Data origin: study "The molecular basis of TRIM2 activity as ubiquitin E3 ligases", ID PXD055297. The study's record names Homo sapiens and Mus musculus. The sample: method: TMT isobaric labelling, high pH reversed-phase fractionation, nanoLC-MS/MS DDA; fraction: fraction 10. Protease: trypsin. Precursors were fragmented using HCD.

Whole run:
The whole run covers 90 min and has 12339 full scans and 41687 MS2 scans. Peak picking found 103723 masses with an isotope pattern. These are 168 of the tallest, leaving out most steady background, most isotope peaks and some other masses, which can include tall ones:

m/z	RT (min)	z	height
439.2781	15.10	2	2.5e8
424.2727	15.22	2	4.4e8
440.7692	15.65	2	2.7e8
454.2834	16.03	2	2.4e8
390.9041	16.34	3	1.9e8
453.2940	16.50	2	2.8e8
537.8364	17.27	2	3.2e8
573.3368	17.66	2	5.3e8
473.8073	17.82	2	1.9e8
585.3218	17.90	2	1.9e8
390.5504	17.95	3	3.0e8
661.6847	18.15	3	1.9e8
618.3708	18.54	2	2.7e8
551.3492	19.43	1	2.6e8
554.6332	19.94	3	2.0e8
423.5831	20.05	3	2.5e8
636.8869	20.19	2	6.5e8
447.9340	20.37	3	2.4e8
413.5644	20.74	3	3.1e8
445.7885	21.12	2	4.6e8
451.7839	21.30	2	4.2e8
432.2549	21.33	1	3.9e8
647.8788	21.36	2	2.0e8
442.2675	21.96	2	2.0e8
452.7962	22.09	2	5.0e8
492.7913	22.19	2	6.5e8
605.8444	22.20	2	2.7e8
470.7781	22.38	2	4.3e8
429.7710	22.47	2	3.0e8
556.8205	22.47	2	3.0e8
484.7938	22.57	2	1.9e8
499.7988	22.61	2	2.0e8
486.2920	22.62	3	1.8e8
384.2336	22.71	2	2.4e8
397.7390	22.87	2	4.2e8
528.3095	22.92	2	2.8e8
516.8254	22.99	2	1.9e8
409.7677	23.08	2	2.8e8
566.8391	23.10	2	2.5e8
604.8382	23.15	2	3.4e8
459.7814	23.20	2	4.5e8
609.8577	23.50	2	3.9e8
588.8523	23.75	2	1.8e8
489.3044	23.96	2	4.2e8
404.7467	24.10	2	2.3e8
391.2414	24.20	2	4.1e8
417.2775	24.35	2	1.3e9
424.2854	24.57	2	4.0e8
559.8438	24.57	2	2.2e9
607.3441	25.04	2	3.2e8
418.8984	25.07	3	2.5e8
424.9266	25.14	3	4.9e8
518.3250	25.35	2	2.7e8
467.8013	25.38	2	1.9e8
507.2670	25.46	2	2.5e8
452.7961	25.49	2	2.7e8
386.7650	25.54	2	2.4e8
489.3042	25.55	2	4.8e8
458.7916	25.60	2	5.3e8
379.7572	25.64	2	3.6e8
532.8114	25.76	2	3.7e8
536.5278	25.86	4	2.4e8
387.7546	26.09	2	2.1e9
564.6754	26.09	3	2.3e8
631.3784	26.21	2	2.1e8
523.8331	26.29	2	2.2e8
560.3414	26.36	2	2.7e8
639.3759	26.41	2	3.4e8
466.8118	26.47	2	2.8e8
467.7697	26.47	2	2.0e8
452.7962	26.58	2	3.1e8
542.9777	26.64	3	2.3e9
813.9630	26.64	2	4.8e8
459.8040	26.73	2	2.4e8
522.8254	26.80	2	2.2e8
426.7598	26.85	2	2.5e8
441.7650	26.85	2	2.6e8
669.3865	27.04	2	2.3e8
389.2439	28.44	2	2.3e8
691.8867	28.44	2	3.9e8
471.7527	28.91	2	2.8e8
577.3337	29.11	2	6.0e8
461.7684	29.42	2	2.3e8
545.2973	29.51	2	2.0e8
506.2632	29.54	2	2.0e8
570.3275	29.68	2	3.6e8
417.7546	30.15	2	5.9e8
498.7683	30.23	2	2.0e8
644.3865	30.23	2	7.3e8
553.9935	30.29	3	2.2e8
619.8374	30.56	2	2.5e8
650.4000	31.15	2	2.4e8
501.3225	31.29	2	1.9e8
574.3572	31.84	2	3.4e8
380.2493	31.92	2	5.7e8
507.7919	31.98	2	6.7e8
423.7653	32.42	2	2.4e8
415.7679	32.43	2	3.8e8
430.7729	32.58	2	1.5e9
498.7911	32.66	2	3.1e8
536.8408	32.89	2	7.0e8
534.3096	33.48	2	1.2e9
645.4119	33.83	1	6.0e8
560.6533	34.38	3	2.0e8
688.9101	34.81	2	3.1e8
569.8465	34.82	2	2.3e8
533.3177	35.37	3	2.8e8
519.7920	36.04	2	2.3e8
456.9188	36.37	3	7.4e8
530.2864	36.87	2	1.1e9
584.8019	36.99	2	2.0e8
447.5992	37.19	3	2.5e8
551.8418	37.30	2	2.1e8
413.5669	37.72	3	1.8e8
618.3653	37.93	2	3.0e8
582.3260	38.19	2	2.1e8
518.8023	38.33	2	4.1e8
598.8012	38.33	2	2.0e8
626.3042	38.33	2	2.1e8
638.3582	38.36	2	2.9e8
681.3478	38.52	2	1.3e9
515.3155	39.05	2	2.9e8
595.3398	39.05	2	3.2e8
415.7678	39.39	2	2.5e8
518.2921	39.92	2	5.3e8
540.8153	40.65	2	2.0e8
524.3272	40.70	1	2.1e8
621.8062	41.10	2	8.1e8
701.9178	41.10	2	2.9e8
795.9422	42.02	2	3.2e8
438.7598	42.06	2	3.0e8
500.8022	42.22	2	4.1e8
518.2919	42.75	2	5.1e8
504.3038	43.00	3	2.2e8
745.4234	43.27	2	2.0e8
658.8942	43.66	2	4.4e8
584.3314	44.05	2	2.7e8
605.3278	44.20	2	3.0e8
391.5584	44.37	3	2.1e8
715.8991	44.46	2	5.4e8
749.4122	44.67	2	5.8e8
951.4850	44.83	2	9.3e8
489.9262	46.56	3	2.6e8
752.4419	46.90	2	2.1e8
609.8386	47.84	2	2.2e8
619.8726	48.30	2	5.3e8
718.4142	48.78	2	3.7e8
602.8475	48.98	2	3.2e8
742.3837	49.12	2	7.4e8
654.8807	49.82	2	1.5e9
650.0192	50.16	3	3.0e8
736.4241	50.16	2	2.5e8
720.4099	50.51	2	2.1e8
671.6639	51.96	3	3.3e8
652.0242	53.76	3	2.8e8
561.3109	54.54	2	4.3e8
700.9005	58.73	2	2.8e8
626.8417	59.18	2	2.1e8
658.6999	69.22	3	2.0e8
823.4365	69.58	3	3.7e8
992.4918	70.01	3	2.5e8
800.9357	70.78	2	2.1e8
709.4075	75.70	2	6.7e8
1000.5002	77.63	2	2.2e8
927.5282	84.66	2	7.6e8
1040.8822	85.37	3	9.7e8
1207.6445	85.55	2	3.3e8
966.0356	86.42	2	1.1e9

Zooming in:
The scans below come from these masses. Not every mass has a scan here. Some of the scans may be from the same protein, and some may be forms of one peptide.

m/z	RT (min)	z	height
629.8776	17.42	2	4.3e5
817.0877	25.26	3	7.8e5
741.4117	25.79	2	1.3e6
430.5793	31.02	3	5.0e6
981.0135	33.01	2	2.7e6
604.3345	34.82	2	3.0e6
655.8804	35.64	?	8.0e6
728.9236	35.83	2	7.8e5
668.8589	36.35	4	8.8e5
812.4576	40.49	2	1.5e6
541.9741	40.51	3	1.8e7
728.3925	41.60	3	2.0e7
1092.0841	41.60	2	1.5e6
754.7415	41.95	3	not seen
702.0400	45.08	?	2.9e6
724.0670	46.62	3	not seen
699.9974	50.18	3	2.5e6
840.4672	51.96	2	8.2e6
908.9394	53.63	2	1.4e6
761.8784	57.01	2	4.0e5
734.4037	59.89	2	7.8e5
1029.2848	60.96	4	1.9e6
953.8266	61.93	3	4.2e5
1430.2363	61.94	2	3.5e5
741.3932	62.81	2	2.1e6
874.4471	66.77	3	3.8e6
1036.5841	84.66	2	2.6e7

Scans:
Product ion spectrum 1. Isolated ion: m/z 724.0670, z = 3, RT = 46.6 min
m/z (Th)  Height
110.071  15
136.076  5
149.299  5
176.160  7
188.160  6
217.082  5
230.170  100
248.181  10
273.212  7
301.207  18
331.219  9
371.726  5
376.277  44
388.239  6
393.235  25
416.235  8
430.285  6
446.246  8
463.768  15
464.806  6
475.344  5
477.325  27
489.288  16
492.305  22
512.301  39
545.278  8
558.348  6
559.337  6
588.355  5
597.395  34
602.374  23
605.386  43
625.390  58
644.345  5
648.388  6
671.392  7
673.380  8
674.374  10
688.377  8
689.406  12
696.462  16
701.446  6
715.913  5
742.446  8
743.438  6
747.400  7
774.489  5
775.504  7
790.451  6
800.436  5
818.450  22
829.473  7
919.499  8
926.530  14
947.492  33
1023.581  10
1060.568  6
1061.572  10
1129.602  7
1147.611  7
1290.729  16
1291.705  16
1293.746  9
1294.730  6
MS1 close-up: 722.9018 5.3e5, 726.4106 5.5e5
Suggested sequence: (+229.16)-ASTLSEELSPPSHQTK(+229.16)
Probability correct: 0.90
Source protein: Nuclear mitotic apparatus protein 1 (Numa1, E9Q7G0)
Annotated peaks: 110.071 is Imm-H | 217.082 is internal-SE | 230.170 is whole tag | 273.212 is a1 | 301.207 is b1 | 371.726 is y4++ | 376.277 is y1 | 388.239 is b2 | 463.768 is y6++ | 477.325 is y2 | 489.288 is b3 | 512.301 is y7++ | 588.355 is y3-NH3 | 602.374 is b4 | 605.386 is y3 | 671.392 is b5-H2O | 689.406 is b5 | 742.446 is y4 | 790.451 is a6 | 800.436 is b6-H2O | 818.450 is b6 | 829.473 is y5 | 919.499 is a7 | 926.530 is y6 | 947.492 is b7 | 1023.581 is y7 | 1060.568 is b8 | 1129.602 is b9-H2O | 1147.611 is b9

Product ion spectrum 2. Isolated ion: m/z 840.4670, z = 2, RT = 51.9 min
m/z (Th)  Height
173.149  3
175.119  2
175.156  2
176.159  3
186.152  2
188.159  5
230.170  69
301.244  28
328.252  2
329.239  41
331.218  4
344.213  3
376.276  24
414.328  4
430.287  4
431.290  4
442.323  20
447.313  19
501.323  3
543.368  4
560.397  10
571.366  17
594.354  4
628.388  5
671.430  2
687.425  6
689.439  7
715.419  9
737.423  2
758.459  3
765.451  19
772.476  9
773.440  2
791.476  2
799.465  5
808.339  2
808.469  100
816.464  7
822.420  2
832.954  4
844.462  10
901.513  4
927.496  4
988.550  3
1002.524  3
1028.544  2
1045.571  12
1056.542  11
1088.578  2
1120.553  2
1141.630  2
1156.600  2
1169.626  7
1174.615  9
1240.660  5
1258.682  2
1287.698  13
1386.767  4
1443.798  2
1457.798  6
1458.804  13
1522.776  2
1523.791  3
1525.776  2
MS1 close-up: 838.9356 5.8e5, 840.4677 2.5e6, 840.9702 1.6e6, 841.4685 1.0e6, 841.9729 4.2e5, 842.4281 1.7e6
Suggested sequence: (+229.16)-VIEGSEM(+15.99)ELAK(+229.16)
Probability correct: 0.99
Source protein: Nuclear mitotic apparatus protein 1 (Numa1, E9Q7G0)
Annotated peaks: 230.170 is whole tag | 301.244 is a1 | 329.239 is b1 | 376.276 is y1 | 414.328 is a2 | 430.287 is y2-NH3 | 442.323 is b2 | 447.313 is y2 | 543.368 is a3 | 560.397 is y3 | 571.366 is b3 | 628.388 is b4 | 671.430 is y4-H2O | 687.425 is a5 | 689.439 is y4 | 715.419 is b5 | 772.476 is y5-CH4SO | 808.469 is precursor-CH4SO++ | 816.464 is a6 | 844.462 is b6 | 927.496 is b7-CH4SO | 988.550 is y7-CH4SO | 1045.571 is y8-CH4SO | 1056.542 is b8-CH4SO | 1169.626 is b9-CH4SO | 1174.615 is y9-CH4SO | 1240.660 is b10-CH4SO | 1287.698 is y10-CH4SO

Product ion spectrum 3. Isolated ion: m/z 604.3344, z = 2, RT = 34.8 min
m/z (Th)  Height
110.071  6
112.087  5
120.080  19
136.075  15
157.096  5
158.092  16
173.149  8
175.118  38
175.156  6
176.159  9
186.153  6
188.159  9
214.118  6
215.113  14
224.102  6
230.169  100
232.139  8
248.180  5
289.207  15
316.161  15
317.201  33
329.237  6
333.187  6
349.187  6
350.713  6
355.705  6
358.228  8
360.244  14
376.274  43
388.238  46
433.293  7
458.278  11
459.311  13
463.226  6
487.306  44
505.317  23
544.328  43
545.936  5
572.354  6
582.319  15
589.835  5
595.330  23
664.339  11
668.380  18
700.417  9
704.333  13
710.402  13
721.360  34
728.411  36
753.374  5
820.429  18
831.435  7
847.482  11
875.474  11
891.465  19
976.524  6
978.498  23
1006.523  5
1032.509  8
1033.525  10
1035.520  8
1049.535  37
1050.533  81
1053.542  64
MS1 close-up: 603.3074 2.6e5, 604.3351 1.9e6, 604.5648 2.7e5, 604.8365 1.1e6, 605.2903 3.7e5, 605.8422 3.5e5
Suggested sequence: (+229.16)-SAVGPSFTGR
Probability correct: 0.99
Source protein: Transcription factor 20 (Tcf20, Q9EPQ8)
Annotated peaks: 112.087 is Imm-R-NH3 | 120.080 is Imm-F | 157.096 is internal-VG | 158.092 is y1-NH3 | 175.118 is y1 | 215.113 is y2-NH3 | 230.169 is whole tag | 232.139 is y2 | 289.207 is a1 | 316.161 is y3-NH3 | 317.201 is b1 | 333.187 is y3 | 360.244 is a2 | 388.238 is b2 | 459.311 is a3 | 463.226 is y4-NH3 | 487.306 is b3 | 544.328 is b4 | 595.330 is precursor-H2O++ | 664.339 is y6 | 700.417 is a6 | 704.333 is y7-NH3 | 710.402 is b6-H2O | 721.360 is y7 | 728.411 is b6 | 820.429 is y8 | 847.482 is a7 | 875.474 is b7 | 891.465 is y9 | 976.524 is b8

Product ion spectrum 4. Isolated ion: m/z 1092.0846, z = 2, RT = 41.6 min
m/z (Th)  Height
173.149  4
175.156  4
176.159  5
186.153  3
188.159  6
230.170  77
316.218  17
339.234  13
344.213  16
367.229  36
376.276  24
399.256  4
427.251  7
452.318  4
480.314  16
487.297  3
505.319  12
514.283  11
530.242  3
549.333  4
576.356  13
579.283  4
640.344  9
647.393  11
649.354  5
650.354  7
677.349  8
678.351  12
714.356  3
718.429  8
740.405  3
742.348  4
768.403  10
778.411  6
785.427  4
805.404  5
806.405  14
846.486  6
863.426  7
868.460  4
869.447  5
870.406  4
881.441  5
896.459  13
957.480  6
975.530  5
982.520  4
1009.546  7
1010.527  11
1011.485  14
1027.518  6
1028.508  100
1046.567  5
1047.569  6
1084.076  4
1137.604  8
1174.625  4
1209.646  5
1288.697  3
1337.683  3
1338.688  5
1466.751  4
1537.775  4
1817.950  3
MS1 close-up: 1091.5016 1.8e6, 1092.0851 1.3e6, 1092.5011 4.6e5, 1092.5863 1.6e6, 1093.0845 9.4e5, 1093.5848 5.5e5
Suggested sequence: (+229.16)-HLC(+57.02)QQLQAEQAAAEK(+229.16)
Probability correct: 0.99
Source protein: Nuclear mitotic apparatus protein 1 (Numa1, E9Q7G0)
Annotated peaks: 230.170 is whole tag | 339.234 is a1 | 367.229 is b1 | 376.276 is y1 | 452.318 is a2 | 480.314 is b2 | 505.319 is y2 | 530.242 is internal-LC(+57.02)QQ | 576.356 is y3 | 640.344 is b3 | 647.393 is y4 | 718.429 is y5 | 740.405 is a4 | 768.403 is b4 | 846.486 is y6 | 868.460 is a5 | 896.459 is b5 | 975.530 is y7 | 1009.546 is b6 | 1046.567 is y8 | 1047.569 is y8 isotope | 1137.604 is b7 | 1174.625 is y9 | 1337.683 is b9 | 1338.688 is b9 isotope

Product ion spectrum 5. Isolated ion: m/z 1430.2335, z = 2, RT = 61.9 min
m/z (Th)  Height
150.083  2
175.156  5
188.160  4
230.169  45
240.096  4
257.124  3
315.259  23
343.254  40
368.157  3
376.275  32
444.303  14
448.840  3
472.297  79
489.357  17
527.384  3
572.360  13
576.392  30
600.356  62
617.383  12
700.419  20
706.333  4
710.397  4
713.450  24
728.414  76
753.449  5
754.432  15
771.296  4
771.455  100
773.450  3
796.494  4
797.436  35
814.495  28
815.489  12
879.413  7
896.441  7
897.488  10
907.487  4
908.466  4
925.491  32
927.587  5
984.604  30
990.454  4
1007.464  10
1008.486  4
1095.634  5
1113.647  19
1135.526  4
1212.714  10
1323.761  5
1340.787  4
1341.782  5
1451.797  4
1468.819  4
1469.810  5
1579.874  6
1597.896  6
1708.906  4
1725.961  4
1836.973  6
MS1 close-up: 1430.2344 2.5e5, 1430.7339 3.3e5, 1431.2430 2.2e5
Suggested sequence: (+229.16)-LEQQC(+47.98)QQQQQQVEGLTHSLK(+229.16)
Probability correct: 0.90
Source protein: Nuclear mitotic apparatus protein 1 (Numa1, E9Q7G0)
Annotated peaks: 230.169 is whole tag | 257.124 is internal-QQ | 315.259 is a1 | 343.254 is b1 | 376.275 is y1 | 444.303 is a2 | 472.297 is b2 | 489.357 is y2 | 572.360 is a3 | 576.392 is y3 | 600.356 is b3 | 700.419 is a4 | 710.397 is b4-H2O | 713.450 is y4 | 728.414 is b4 | 796.494 is y5-H2O | 814.495 is y5 | 879.413 is b5 | 927.587 is y6 | 984.604 is y7 | 1007.464 is b6 | 1095.634 is y8-H2O | 1113.647 is y8 | 1135.526 is b7 | 1212.714 is y9 | 1451.797 is y11-NH3 | 1468.819 is y11 | 1469.810 is y11 isotope | 1579.874 is y12-NH3

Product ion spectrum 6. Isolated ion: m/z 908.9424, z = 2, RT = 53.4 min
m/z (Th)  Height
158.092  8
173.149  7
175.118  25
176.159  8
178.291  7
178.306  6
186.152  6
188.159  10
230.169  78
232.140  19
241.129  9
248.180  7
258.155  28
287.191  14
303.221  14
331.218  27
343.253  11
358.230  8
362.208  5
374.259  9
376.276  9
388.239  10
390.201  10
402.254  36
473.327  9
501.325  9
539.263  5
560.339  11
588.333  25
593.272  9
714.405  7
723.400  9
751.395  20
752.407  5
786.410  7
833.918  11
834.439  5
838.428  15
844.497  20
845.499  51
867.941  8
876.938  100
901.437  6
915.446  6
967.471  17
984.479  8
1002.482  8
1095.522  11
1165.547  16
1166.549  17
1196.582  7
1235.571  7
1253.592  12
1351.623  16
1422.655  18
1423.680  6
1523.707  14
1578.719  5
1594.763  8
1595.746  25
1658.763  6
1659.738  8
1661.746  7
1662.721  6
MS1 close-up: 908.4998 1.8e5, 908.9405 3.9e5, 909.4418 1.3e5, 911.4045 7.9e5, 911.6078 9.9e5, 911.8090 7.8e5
Suggested sequence: (+229.16)-TAWYSEQASLEM(+15.99)R
Probability correct: 0.99
Source protein: C-terminal-binding protein 2 (Ctbp2, P56546)
Annotated peaks: 158.092 is y1-NH3 | 175.118 is y1 | 230.169 is whole tag | 258.155 is y2-CH4SO | 303.221 is a1 | 331.218 is b1 | 374.259 is a2 | 402.254 is b2 | 560.339 is a3 | 588.333 is b3 | 723.400 is a4 | 751.395 is b4 | 786.410 is y7-CH4SO | 838.428 is b5 | 876.938 is precursor-CH4SO++ | 915.446 is y8-CH4SO | 967.471 is b6 | 1002.482 is y9-CH4SO | 1095.522 is b7 | 1165.547 is y10-CH4SO | 1166.549 is y10-CH4SO isotope | 1253.592 is b9 | 1351.623 is y11-CH4SO | 1422.655 is y12-CH4SO

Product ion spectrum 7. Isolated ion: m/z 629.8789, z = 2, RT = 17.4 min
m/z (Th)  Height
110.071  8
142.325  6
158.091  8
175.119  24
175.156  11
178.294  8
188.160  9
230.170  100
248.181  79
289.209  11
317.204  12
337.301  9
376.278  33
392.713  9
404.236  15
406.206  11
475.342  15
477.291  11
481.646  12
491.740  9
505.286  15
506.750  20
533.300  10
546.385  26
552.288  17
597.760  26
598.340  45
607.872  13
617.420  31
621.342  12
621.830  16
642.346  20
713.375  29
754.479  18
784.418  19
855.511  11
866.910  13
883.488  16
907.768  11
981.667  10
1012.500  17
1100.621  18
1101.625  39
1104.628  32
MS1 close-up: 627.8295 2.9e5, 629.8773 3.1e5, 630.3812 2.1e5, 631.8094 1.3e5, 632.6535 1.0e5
Suggested sequence: (+229.16)-SSTHAAVK(+229.16)
Probability correct: 0.99
Source protein: Nuclear mitotic apparatus protein 1 (Numa1, E9Q7G0)
Annotated peaks: 110.071 is Imm-H | 230.170 is whole tag | 289.209 is a1 | 317.204 is b1 | 376.278 is y1 | 392.713 is b6++ | 404.236 is b2 | 475.342 is y2 | 477.291 is a3 | 505.286 is b3 | 546.385 is y3 | 617.420 is y4 | 642.346 is b4 | 713.375 is b5 | 754.479 is y5 | 784.418 is b6 | 883.488 is b7

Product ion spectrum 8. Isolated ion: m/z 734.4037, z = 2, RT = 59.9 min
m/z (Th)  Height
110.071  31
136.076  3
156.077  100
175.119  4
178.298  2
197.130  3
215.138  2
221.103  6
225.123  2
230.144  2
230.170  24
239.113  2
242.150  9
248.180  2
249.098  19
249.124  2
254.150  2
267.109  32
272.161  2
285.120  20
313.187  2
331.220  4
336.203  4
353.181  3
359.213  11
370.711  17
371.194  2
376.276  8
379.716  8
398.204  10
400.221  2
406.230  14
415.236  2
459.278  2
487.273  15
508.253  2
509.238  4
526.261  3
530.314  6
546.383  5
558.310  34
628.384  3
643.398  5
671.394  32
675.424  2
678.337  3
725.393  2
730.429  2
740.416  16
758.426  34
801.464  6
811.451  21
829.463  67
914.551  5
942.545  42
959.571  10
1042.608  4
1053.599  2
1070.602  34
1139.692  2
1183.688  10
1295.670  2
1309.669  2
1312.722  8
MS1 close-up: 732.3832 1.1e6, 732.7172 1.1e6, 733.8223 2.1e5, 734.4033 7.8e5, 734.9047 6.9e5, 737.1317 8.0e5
Suggested sequence: (+229.16)-EQALSALQLEH
Probability correct: 0.99
Source protein: Nuclear mitotic apparatus protein 1 (Numa1, E9Q7G0)
Annotated peaks: 110.071 is Imm-H | 156.077 is y1 | 230.170 is whole tag | 242.150 is internal-LQ | 254.150 is internal-ALS-H2O | 267.109 is y2-H2O | 272.161 is internal-ALS | 285.120 is y2 | 313.187 is internal-QAL | 331.220 is a1 | 353.181 is internal-QLE-H2O | 359.213 is b1 | 371.194 is internal-QLE | 398.204 is y3 | 400.221 is internal-QALS | 459.278 is a2 | 487.273 is b2 | 508.253 is y4-H2O | 509.238 is y4-NH3 | 526.261 is y4 | 530.314 is a3 | 558.310 is b3 | 643.398 is a4 | 671.394 is b4 | 725.393 is precursor-H2O++ | 730.429 is a5 | 740.416 is b5-H2O | 758.426 is b5 | 801.464 is a6 | 811.451 is b6-H2O | 829.463 is b6 | 914.551 is a7 | 942.545 is b7 | 1042.608 is a8 | 1070.602 is b8 | 1183.688 is b9 | 1312.722 is b10

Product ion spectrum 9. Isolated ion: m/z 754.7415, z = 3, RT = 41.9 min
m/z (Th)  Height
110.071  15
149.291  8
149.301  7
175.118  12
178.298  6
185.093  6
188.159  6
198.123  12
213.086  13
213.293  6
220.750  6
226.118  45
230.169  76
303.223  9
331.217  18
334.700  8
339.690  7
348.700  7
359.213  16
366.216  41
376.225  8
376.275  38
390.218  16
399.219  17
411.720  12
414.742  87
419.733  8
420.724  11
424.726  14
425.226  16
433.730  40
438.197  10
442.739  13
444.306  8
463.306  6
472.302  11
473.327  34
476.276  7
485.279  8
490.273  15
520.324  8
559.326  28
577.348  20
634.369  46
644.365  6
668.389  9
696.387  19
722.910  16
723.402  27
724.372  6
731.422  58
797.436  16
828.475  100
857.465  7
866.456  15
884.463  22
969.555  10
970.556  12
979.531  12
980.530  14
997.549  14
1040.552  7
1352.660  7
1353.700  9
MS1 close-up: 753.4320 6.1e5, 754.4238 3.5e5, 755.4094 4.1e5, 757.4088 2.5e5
Suggested sequence: (+229.16)-EISHTSLPQPDPPGGGSK(+229.16)
Probability correct: 0.99
Source protein: Transcription factor 20 (Tcf20, Q9EPQ8)
Annotated peaks: 110.071 is Imm-H | 185.093 is internal-PD-CO | 198.123 is internal-PQ-CO | 213.086 is internal-PD | 226.118 is internal-PQ | 230.169 is whole tag | 331.217 is a1 | 339.690 is b4-H2O++ | 348.700 is b4++ | 359.213 is b1 | 366.216 is y6++ | 376.275 is y1 | 390.218 is b5-H2O++ | 399.219 is b5++ | 414.742 is y7++ | 433.730 is b6-H2O++ | 438.197 is internal-PQPD | 442.739 is b6++ | 444.306 is a2 | 463.306 is y2 | 472.302 is b2 | 490.273 is b7-H2O++ | 520.324 is y3 | 559.326 is b3 | 577.348 is y4 | 634.369 is y5 | 668.389 is a4 | 696.387 is b4 | 731.422 is y6 | 797.436 is b5 | 828.475 is y7 | 866.456 is b6-H2O | 884.463 is b6 | 969.555 is a7 | 979.531 is b7-H2O | 980.530 is b7-H2O isotope | 997.549 is b7 | 1040.552 is y9

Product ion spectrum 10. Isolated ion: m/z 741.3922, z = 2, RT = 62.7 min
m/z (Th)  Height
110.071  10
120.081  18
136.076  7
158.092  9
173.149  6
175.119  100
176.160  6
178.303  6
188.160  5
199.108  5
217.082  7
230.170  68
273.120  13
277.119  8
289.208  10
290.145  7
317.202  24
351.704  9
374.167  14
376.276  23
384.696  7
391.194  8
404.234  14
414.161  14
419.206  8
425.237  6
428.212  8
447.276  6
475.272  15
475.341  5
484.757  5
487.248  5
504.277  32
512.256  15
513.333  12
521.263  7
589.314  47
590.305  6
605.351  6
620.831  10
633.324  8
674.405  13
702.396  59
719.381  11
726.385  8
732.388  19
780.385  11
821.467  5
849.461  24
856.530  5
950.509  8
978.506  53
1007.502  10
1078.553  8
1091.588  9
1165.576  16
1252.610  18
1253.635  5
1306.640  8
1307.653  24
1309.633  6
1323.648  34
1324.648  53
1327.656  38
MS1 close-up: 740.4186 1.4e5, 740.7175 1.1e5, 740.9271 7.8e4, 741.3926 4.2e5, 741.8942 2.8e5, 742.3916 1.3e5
Suggested sequence: (+229.16)-SSANLFEITDR
Probability correct: 0.99
Source protein: Transmembrane protein 104 (Tmem104, Q3TB48)
Annotated peaks: 120.081 is Imm-F | 158.092 is y1-NH3 | 175.119 is y1 | 217.082 is internal-TD | 230.170 is whole tag | 273.120 is y2-NH3 | 277.119 is internal-FE | 289.208 is a1 | 290.145 is y2 | 317.202 is b1 | 374.167 is y3-NH3 | 391.194 is y3 | 404.234 is b2 | 447.276 is a3 | 475.272 is b3 | 487.248 is y4-NH3 | 504.277 is y4 | 589.314 is b4 | 633.324 is y5 | 674.405 is a5 | 702.396 is b5 | 732.388 is precursor-H2O++ | 780.385 is y6 | 821.467 is a6 | 849.461 is b6 | 950.509 is a7 | 978.506 is b7 | 1007.502 is y8 | 1078.553 is y9 | 1091.588 is b8 | 1165.576 is y10 | 1307.653 is b10

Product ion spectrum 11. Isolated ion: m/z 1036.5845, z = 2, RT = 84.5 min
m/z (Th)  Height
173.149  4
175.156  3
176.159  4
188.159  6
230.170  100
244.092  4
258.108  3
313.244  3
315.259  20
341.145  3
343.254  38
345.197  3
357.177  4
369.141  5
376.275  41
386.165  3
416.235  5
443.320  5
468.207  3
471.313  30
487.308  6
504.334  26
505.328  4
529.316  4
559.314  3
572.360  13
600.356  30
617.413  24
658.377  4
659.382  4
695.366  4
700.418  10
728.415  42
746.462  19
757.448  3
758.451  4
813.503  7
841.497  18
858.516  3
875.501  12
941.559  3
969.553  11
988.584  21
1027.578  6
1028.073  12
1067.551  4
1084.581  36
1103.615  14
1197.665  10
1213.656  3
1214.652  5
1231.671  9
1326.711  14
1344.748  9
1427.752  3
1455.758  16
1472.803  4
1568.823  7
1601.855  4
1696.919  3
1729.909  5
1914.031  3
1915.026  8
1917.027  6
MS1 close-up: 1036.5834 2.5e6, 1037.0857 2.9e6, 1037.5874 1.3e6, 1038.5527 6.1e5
Suggested sequence: (+229.16)-LQEQLQDLEELQK(+229.16)
Probability correct: 0.99
Source protein: Nuclear mitotic apparatus protein 1 (Numa1, E9Q7G0)
Annotated peaks: 230.170 is whole tag | 244.092 is internal-QD | 258.108 is internal-QE | 315.259 is a1 | 343.254 is b1 | 357.177 is internal-LQD | 376.275 is y1 | 386.165 is internal-QEQ | 443.320 is a2 | 471.313 is b2 | 487.308 is y2-NH3 | 504.334 is y2 | 572.360 is a3 | 600.356 is b3 | 617.413 is y3 | 700.418 is a4 | 728.415 is b4 | 746.462 is y4 | 813.503 is a5 | 841.497 is b5 | 875.501 is y5 | 941.559 is a6 | 969.553 is b6 | 988.584 is y6 | 1027.578 is precursor-H2O++ | 1028.073 is precursor-NH3++ | 1067.551 is b7-NH3 | 1084.581 is b7 | 1103.615 is y7 | 1197.665 is b8 | 1213.656 is y8-H2O | 1214.652 is y8-NH3 | 1231.671 is y8 | 1326.711 is b9 | 1344.748 is y9 | 1427.752 is a10 | 1455.758 is b10 | 1472.803 is y10 | 1568.823 is b11 | 1601.855 is y11 | 1729.909 is y12

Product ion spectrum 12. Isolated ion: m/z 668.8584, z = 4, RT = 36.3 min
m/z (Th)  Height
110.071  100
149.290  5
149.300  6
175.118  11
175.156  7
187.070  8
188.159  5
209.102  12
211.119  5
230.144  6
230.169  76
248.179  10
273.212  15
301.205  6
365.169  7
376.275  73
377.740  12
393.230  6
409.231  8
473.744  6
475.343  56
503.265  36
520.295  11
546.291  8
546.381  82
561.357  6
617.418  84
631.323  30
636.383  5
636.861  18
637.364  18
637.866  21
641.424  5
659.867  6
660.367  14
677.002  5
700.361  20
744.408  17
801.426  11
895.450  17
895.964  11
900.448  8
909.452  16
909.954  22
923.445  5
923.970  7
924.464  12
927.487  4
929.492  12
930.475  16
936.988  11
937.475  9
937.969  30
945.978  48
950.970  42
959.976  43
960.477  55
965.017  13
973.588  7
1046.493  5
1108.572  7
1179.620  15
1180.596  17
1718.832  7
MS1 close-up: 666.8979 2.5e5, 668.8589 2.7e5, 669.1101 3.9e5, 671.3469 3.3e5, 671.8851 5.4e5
Relative to scan 7, this peptide measures about 1413.66 Da heavier. The peaks in common include scan 7's y1, y2, y3 and y4.
Suggested sequence: (+229.16)-ASDQLGEQQGRPFSSTHAAVK(+229.16)
Probability correct: 0.99
Source protein: Nuclear mitotic apparatus protein 1 (Numa1, E9Q7G0)
Annotated peaks: 110.071 is Imm-H | 187.070 is internal-GE | 209.102 is internal-HA | 230.169 is whole tag | 273.212 is a1 | 301.205 is b1 | 376.275 is y1 | 377.740 is y5++ | 475.343 is y2 | 503.265 is b3 | 546.381 is y3 | 617.418 is y4 | 631.323 is b4 | 637.364 is y10++ | 637.866 is y10++ isotope | 700.361 is b11++ | 744.408 is b5 | 801.426 is b6 | 900.448 is b15-H2O++ | 909.452 is b15++ | 909.954 is b15++ isotope | 927.487 is y15-H2O++ | 930.475 is b7 | 950.970 is b16-H2O++ | 959.976 is b16++ | 960.477 is b16++ isotope | 965.017 is y16++

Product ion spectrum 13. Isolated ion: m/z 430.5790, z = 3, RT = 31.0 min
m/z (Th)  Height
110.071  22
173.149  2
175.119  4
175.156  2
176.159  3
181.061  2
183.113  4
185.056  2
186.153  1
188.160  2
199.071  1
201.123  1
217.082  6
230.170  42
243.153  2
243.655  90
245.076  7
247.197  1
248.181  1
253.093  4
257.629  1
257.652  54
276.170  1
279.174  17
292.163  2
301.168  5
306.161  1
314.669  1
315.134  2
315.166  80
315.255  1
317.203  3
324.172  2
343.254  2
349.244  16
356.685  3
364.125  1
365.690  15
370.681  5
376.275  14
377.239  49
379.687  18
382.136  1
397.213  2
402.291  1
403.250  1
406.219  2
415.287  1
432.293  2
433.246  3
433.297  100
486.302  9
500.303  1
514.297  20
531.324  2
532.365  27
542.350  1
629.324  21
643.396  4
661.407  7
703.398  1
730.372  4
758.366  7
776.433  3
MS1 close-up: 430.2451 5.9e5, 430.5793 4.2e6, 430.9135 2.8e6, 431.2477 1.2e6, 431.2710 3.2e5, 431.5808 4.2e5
Suggested sequence: (+229.16)-FHDEVGK(+229.16)
Probability correct: 0.99
Source protein: ADP-ribosylation factor-binding protein GGA1 (Gga1, Q8R0H9)
Annotated peaks: 110.071 is Imm-H | 217.082 is internal-DE-CO | 230.170 is whole tag | 245.076 is internal-DE | 253.093 is internal-HD | 257.652 is b2++ | 306.161 is b3-H2O++ | 315.166 is b3++ | 349.244 is a1 | 364.125 is internal-HDE-H2O | 370.681 is b4-H2O++ | 376.275 is y1 | 377.239 is b1 | 379.687 is b4++ | 382.136 is internal-HDE | 415.287 is y2-H2O | 433.297 is y2 | 486.302 is a2 | 514.297 is b2 | 532.365 is y3 | 629.324 is b3 | 643.396 is y4-H2O | 661.407 is y4 | 730.372 is a4 | 758.366 is b4 | 776.433 is y5

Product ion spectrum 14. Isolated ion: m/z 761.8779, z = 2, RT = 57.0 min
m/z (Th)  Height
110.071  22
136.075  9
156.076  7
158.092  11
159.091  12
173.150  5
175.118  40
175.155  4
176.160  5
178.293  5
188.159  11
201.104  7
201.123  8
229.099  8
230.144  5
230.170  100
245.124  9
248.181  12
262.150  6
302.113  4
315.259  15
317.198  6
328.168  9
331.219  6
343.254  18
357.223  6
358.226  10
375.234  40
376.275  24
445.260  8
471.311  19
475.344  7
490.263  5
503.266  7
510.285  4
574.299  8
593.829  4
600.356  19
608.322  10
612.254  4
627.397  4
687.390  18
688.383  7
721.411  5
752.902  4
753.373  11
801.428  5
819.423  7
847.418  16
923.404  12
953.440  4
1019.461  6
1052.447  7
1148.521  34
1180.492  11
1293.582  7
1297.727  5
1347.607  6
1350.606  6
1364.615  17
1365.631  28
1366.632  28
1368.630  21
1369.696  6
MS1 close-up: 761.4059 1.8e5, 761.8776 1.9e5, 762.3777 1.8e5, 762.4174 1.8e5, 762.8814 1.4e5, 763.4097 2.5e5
Suggested sequence: (+229.16)-LQESC(+57.02)WDLSR
Probability correct: 0.99
Source protein: Transcription factor 20 (Tcf20, Q9EPQ8)
Annotated peaks: 158.092 is y1-NH3 | 159.091 is Imm-W | 175.118 is y1 | 230.170 is whole tag | 245.124 is y2-NH3 | 262.150 is y2 | 315.259 is a1 | 343.254 is b1 | 357.223 is y3-H2O | 375.234 is y3 | 471.311 is b2 | 490.263 is y4 | 600.356 is b3 | 687.390 is b4 | 753.373 is precursor-NH3++ | 819.423 is a5 | 847.418 is b5 | 923.404 is y7 | 1052.447 is y8 | 1148.521 is b7 | 1180.492 is y9

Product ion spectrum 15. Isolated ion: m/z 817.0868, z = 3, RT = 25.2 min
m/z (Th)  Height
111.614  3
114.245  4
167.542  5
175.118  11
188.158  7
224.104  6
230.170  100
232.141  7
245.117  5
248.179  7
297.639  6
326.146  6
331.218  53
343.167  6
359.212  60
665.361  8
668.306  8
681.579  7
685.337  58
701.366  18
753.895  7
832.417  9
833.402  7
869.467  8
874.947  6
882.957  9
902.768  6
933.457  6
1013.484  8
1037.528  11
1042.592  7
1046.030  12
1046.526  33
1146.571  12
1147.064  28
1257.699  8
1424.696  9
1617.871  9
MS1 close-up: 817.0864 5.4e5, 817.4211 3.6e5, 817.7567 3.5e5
Suggested sequence: (+229.16)-EPSGTMTSTASQK(+229.16)PGGNQGR
Probability correct: 0.90
Source protein: Transcription factor 20 (Tcf20, Q9EPQ8)
Annotated peaks: 175.118 is y1 | 230.170 is whole tag | 232.141 is y2 | 326.146 is internal-PGGN | 331.218 is a1 | 343.167 is y7++ | 359.212 is b1 | 668.306 is y7-NH3 | 685.337 is y7 | 701.366 is b5 | 832.417 is b6 | 874.947 is y15++ | 882.957 is b13++ | 933.457 is b7 | 1037.528 is y19-NH3++ | 1042.592 is y8 | 1046.030 is y19++ | 1257.699 is y10 | 1617.871 is y14

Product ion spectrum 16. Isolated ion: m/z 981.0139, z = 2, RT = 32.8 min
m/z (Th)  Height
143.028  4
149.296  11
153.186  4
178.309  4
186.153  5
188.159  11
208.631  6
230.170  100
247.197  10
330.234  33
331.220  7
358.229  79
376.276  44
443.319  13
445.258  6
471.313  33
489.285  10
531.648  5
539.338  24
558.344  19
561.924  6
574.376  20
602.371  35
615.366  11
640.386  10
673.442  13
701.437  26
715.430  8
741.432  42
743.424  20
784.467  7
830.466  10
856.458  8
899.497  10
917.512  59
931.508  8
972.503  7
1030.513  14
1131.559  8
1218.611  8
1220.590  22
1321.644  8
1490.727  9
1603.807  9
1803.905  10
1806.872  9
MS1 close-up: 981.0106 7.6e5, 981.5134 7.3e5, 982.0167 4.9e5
Suggested sequence: (+229.16)-QLSGQSTSSDTTYK(+229.16)
Probability correct: 0.99
Source protein: Transcription factor 20 (Tcf20, Q9EPQ8)
Annotated peaks: 230.170 is whole tag | 330.234 is a1 | 358.229 is b1 | 376.276 is y1 | 443.319 is a2 | 471.313 is b2 | 539.338 is y2 | 558.344 is b3 | 615.366 is b4 | 640.386 is y3 | 715.430 is a5 | 741.432 is y4 | 743.424 is b5 | 830.466 is b6 | 856.458 is y5 | 931.508 is b7 | 972.503 is precursor-NH3++ | 1030.513 is y7 | 1131.559 is y8 | 1218.611 is y9 | 1220.590 is b10 | 1321.644 is b11 | 1490.727 is y12 | 1603.807 is y13

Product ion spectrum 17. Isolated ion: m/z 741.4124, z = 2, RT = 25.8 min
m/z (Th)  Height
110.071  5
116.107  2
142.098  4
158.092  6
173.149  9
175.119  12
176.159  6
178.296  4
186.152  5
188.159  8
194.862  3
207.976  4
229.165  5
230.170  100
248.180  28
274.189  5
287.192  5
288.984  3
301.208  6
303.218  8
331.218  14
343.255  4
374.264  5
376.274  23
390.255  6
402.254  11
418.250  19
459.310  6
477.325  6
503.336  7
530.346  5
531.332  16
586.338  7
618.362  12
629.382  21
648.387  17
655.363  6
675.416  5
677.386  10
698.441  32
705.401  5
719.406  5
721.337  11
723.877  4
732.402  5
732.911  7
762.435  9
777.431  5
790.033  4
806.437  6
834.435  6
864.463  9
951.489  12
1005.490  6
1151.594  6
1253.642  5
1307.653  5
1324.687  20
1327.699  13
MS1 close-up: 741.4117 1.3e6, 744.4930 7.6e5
Suggested sequence: (+229.16)-TSLSSEGNTK(+229.16)
Probability correct: 0.99
Source protein: Transcription factor 20 (Tcf20, Q9EPQ8)
Annotated peaks: 230.170 is whole tag | 303.218 is a1 | 331.218 is b1 | 376.274 is y1 | 390.255 is a2 | 418.250 is b2 | 459.310 is y2-H2O | 477.325 is y2 | 503.336 is a3 | 531.332 is b3 | 618.362 is b4 | 648.387 is y4 | 705.401 is b5 | 732.402 is precursor-H2O++ | 732.911 is precursor-NH3++ | 777.431 is y5 | 834.435 is b6 | 864.463 is y6 | 951.489 is y7 | 1005.490 is b8 | 1151.594 is y9

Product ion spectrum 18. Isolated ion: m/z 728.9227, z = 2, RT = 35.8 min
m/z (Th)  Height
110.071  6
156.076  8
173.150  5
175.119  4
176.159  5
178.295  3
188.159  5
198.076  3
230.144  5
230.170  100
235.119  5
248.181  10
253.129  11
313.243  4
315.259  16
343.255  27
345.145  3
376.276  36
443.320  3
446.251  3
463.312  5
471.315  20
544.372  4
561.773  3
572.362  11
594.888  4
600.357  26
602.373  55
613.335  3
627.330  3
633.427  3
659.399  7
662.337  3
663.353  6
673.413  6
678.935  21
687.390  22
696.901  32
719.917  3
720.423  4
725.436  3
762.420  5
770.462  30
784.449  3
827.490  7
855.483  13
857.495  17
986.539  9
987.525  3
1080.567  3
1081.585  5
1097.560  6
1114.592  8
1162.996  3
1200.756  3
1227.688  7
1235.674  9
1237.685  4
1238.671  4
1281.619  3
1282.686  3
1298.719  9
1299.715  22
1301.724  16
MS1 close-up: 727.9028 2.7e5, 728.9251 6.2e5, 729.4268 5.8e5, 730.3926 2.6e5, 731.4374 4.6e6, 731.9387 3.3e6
Suggested sequence: (+229.16)-LQESPAPEK(+229.16)
Probability correct: 0.99
Source protein: Nuclear mitotic apparatus protein 1 (Numa1, E9Q7G0)
Annotated peaks: 230.170 is whole tag | 315.259 is a1 | 343.255 is b1 | 376.276 is y1 | 443.320 is a2 | 471.315 is b2 | 572.362 is a3 | 600.357 is b3 | 602.373 is y3 | 659.399 is a4 | 673.413 is y4 | 687.390 is b4 | 719.917 is precursor-H2O++ | 720.423 is precursor-H2O++ isotope | 770.462 is y5 | 784.449 is b5 | 827.490 is a6 | 855.483 is b6 | 857.495 is y6 | 986.539 is y7 | 1081.585 is b8 | 1097.560 is y8-NH3 | 1114.592 is y8

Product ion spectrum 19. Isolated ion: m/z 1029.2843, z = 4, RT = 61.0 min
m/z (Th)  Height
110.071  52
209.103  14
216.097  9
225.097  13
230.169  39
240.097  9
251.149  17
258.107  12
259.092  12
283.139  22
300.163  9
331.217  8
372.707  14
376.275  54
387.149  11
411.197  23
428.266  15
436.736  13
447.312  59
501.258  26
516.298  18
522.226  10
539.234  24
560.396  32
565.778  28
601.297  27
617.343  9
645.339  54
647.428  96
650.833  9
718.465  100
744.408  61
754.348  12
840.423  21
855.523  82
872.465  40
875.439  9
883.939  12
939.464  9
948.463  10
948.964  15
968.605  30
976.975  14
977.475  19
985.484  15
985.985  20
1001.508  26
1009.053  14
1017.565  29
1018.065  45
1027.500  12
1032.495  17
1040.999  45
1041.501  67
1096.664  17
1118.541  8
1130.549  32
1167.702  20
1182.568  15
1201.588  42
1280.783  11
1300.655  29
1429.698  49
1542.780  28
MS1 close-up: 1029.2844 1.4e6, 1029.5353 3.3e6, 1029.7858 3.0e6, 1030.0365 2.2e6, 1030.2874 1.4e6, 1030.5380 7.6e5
Suggested sequence: (+229.16)-TGQEVQEEAVEIHSEGQPGQQQSQLAQLHASLAK(+229.16)
Probability correct: 0.99
Source protein: Nuclear mitotic apparatus protein 1 (Numa1, E9Q7G0)
Annotated peaks: 110.071 is Imm-H | 209.103 is internal-HA | 216.097 is internal-QS | 225.097 is internal-HS | 230.169 is whole tag | 240.097 is internal-QE-H2O | 251.149 is internal-IH | 258.107 is internal-QE | 259.092 is internal-EE | 283.139 is internal-GQP | 331.217 is b1 | 376.275 is y1 | 387.149 is internal-QEE | 411.197 is internal-QPGQ | 428.266 is y6++ | 447.312 is y2 | 516.298 is b3 | 560.396 is y3 | 617.343 is a4 | 645.339 is b4 | 647.428 is y4 | 718.465 is y5 | 744.408 is b5 | 840.423 is b13++ | 855.523 is y6 | 872.465 is b6 | 883.939 is b14++ | 939.464 is b15-H2O++ | 948.463 is b15++ | 948.964 is b15++ isotope | 968.605 is y7 | 976.975 is b16++ | 977.475 is b16++ isotope | 1001.508 is b7 | 1009.053 is y17-NH3++ | 1017.565 is y17++ | 1018.065 is y17++ isotope | 1032.495 is b17-NH3++ | 1040.999 is b17++ | 1041.501 is b17++ isotope | 1096.664 is y8 | 1130.549 is b8 | 1167.702 is y9 | 1201.588 is b9 | 1280.783 is y10 | 1300.655 is b10 | 1429.698 is b11 | 1542.780 is b12

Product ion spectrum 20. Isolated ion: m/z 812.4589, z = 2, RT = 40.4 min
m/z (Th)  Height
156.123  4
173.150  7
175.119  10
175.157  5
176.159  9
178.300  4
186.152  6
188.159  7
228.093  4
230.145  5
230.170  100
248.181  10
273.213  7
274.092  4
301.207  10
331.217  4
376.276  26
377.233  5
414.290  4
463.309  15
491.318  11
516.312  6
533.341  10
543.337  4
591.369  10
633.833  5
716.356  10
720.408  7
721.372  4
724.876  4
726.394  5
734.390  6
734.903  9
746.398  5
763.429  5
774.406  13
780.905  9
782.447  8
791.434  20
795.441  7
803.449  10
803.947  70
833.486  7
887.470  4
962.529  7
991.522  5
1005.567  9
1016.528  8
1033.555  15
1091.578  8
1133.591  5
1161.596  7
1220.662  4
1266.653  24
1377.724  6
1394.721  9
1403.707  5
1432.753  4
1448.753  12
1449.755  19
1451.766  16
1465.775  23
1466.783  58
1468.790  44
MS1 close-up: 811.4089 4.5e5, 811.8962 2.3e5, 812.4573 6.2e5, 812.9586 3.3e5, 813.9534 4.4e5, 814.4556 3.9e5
Suggested sequence: (+229.16)-FREELEQSK(+229.16)
Probability correct: 0.99
Source protein: Nuclear mitotic apparatus protein 1 (Numa1, E9Q7G0)
Annotated peaks: 230.170 is whole tag | 376.276 is y1 | 377.233 is b1 | 463.309 is y2 | 516.312 is b2-NH3 | 533.341 is b2 | 591.369 is y3 | 720.408 is y4 | 763.429 is a4 | 774.406 is b4-NH3 | 791.434 is b4 | 803.449 is precursor-H2O++ | 803.947 is precursor-NH3++ | 833.486 is y5 | 887.470 is b5-NH3 | 962.529 is y6 | 1016.528 is b6-NH3 | 1033.555 is b6 | 1091.578 is y7 | 1161.596 is b7

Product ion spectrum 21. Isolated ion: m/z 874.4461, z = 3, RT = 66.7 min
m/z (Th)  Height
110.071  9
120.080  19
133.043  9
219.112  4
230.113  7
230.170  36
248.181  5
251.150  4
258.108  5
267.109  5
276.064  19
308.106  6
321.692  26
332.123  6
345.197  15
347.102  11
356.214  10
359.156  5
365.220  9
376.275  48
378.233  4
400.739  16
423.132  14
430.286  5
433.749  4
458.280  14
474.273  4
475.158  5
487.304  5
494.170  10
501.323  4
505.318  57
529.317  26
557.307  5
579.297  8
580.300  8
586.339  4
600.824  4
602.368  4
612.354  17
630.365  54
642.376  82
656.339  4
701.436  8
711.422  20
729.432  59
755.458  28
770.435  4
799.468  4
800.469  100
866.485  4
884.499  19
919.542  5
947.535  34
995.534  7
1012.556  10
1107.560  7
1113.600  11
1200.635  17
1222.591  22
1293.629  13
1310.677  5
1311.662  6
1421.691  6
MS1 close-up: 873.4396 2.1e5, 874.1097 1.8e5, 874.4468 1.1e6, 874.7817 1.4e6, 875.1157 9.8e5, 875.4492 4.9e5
Suggested sequence: (+229.16)-DLATVAFC(+57.02)DAQSTQEIHEK(+229.16)
Probability correct: 0.99
Source protein: C-terminal-binding protein 2 (Ctbp2, P56546)
Annotated peaks: 110.071 is Imm-H | 120.080 is Imm-F | 133.043 is Imm-C(cam) | 219.112 is internal-AF | 230.113 is internal-TQ | 230.170 is whole tag | 251.150 is internal-IH | 258.108 is internal-QE | 267.109 is internal-HE | 276.064 is internal-C(+57.02)D | 308.106 is internal-FC(+57.02) | 321.692 is y3++ | 345.197 is b1 | 347.102 is internal-C(+57.02)DA | 359.156 is internal-TQE | 376.275 is y1 | 378.233 is y4++ | 423.132 is internal-FC(+57.02)D | 430.286 is a2 | 433.749 is y5-H2O++ | 458.280 is b2 | 475.158 is internal-C(+57.02)DAQ | 487.304 is y2-H2O | 494.170 is internal-AFC(+57.02)D | 501.323 is a3 | 505.318 is y2 | 529.317 is b3 | 557.307 is y7++ | 600.824 is y8++ | 602.368 is a4 | 612.354 is b4-H2O | 630.365 is b4 | 642.376 is y3 | 656.339 is y9-NH3++ | 701.436 is a5 | 711.422 is b5-H2O | 729.432 is b5 | 755.458 is y4 | 800.469 is b6 | 866.485 is y5-H2O | 884.499 is y5 | 919.542 is a7 | 947.535 is b7 | 995.534 is y6-NH3 | 1012.556 is y6 | 1107.560 is b8 | 1113.600 is y7 | 1200.635 is y8 | 1222.591 is b9 | 1293.629 is b10 | 1310.677 is y9-H2O | 1311.662 is y9-NH3 | 1421.691 is b11

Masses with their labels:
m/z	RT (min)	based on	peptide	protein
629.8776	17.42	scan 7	(+229.16)-SSTHAAVK(+229.16)	Numa1
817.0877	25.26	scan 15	(+229.16)-EPSGTMTSTASQK(+229.16)PGGNQGR	Tcf20
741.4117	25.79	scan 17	(+229.16)-TSLSSEGNTK(+229.16)	Tcf20
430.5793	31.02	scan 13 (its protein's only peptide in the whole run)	(+229.16)-FHDEVGK(+229.16)	Gga1 (rests on one peptide)
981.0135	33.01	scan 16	(+229.16)-QLSGQSTSSDTTYK(+229.16)	Tcf20
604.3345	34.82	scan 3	(+229.16)-SAVGPSFTGR	Tcf20
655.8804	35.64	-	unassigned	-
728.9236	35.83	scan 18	(+229.16)-LQESPAPEK(+229.16)	Numa1
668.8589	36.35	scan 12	(+229.16)-ASDQLGEQQGRPFSSTHAAVK(+229.16)	Numa1
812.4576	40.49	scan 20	(+229.16)-FREELEQSK(+229.16)	Numa1
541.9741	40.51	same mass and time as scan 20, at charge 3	(+229.16)-FREELEQSK(+229.16)	Numa1
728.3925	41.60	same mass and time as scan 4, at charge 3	(+229.16)-HLC(+57.02)QQLQAEQAAAEK(+229.16)	Numa1
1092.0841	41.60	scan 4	(+229.16)-HLC(+57.02)QQLQAEQAAAEK(+229.16)	Numa1
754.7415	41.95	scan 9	(+229.16)-EISHTSLPQPDPPGGGSK(+229.16)	Tcf20
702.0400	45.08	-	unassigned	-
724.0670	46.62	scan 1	(+229.16)-ASTLSEELSPPSHQTK(+229.16)	Numa1
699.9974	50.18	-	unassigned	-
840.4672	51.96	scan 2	(+229.16)-VIEGSEM(+15.99)ELAK(+229.16)	Numa1
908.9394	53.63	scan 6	(+229.16)-TAWYSEQASLEM(+15.99)R	Ctbp2
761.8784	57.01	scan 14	(+229.16)-LQESC(+57.02)WDLSR	Tcf20
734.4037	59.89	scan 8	(+229.16)-EQALSALQLEH	Numa1
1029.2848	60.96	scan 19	(+229.16)-TGQEVQEEAVEIHSEGQPGQQQSQLAQLHASLAK(+229.16)	Numa1
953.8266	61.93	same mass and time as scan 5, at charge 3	(+229.16)-LEQQC(+47.98)QQQQQQVEGLTHSLK(+229.16)	Numa1
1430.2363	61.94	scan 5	(+229.16)-LEQQC(+47.98)QQQQQQVEGLTHSLK(+229.16)	Numa1
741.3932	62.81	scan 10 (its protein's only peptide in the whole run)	(+229.16)-SSANLFEITDR	Tmem104 (rests on one peptide)
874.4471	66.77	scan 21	(+229.16)-DLATVAFC(+57.02)DAQSTQEIHEK(+229.16)	Ctbp2
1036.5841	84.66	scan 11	(+229.16)-LQEQLQDLEELQK(+229.16)	Numa1

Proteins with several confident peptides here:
- Scans 1, 2, 4, 5, 7, 8, 11, 12, 18, 19 and 20: 11 peptides of Nuclear mitotic apparatus protein 1 (Numa1, E9Q7G0). These scans cover residues 87-97, 159-174, 395-403, 837-870, 935-955, 1128-1147, 1336-1346, 1361-1375, 1377-1385 and 1613-1625 of its 2094 residues.
- Scans 3, 9, 14, 15, 16 and 17: 6 peptides of Transcription factor 20 (Tcf20, Q9EPQ8). These scans cover residues 565-578, 618-627, 675-692, 715-724, 1212-1221 and 1487-1506 of its 1987 residues.
- Scans 6 and 21: 2 peptides of C-terminal-binding protein 2 (Ctbp2, P56546). These scans cover residues 53-71 and 322-334 of its 445 residues.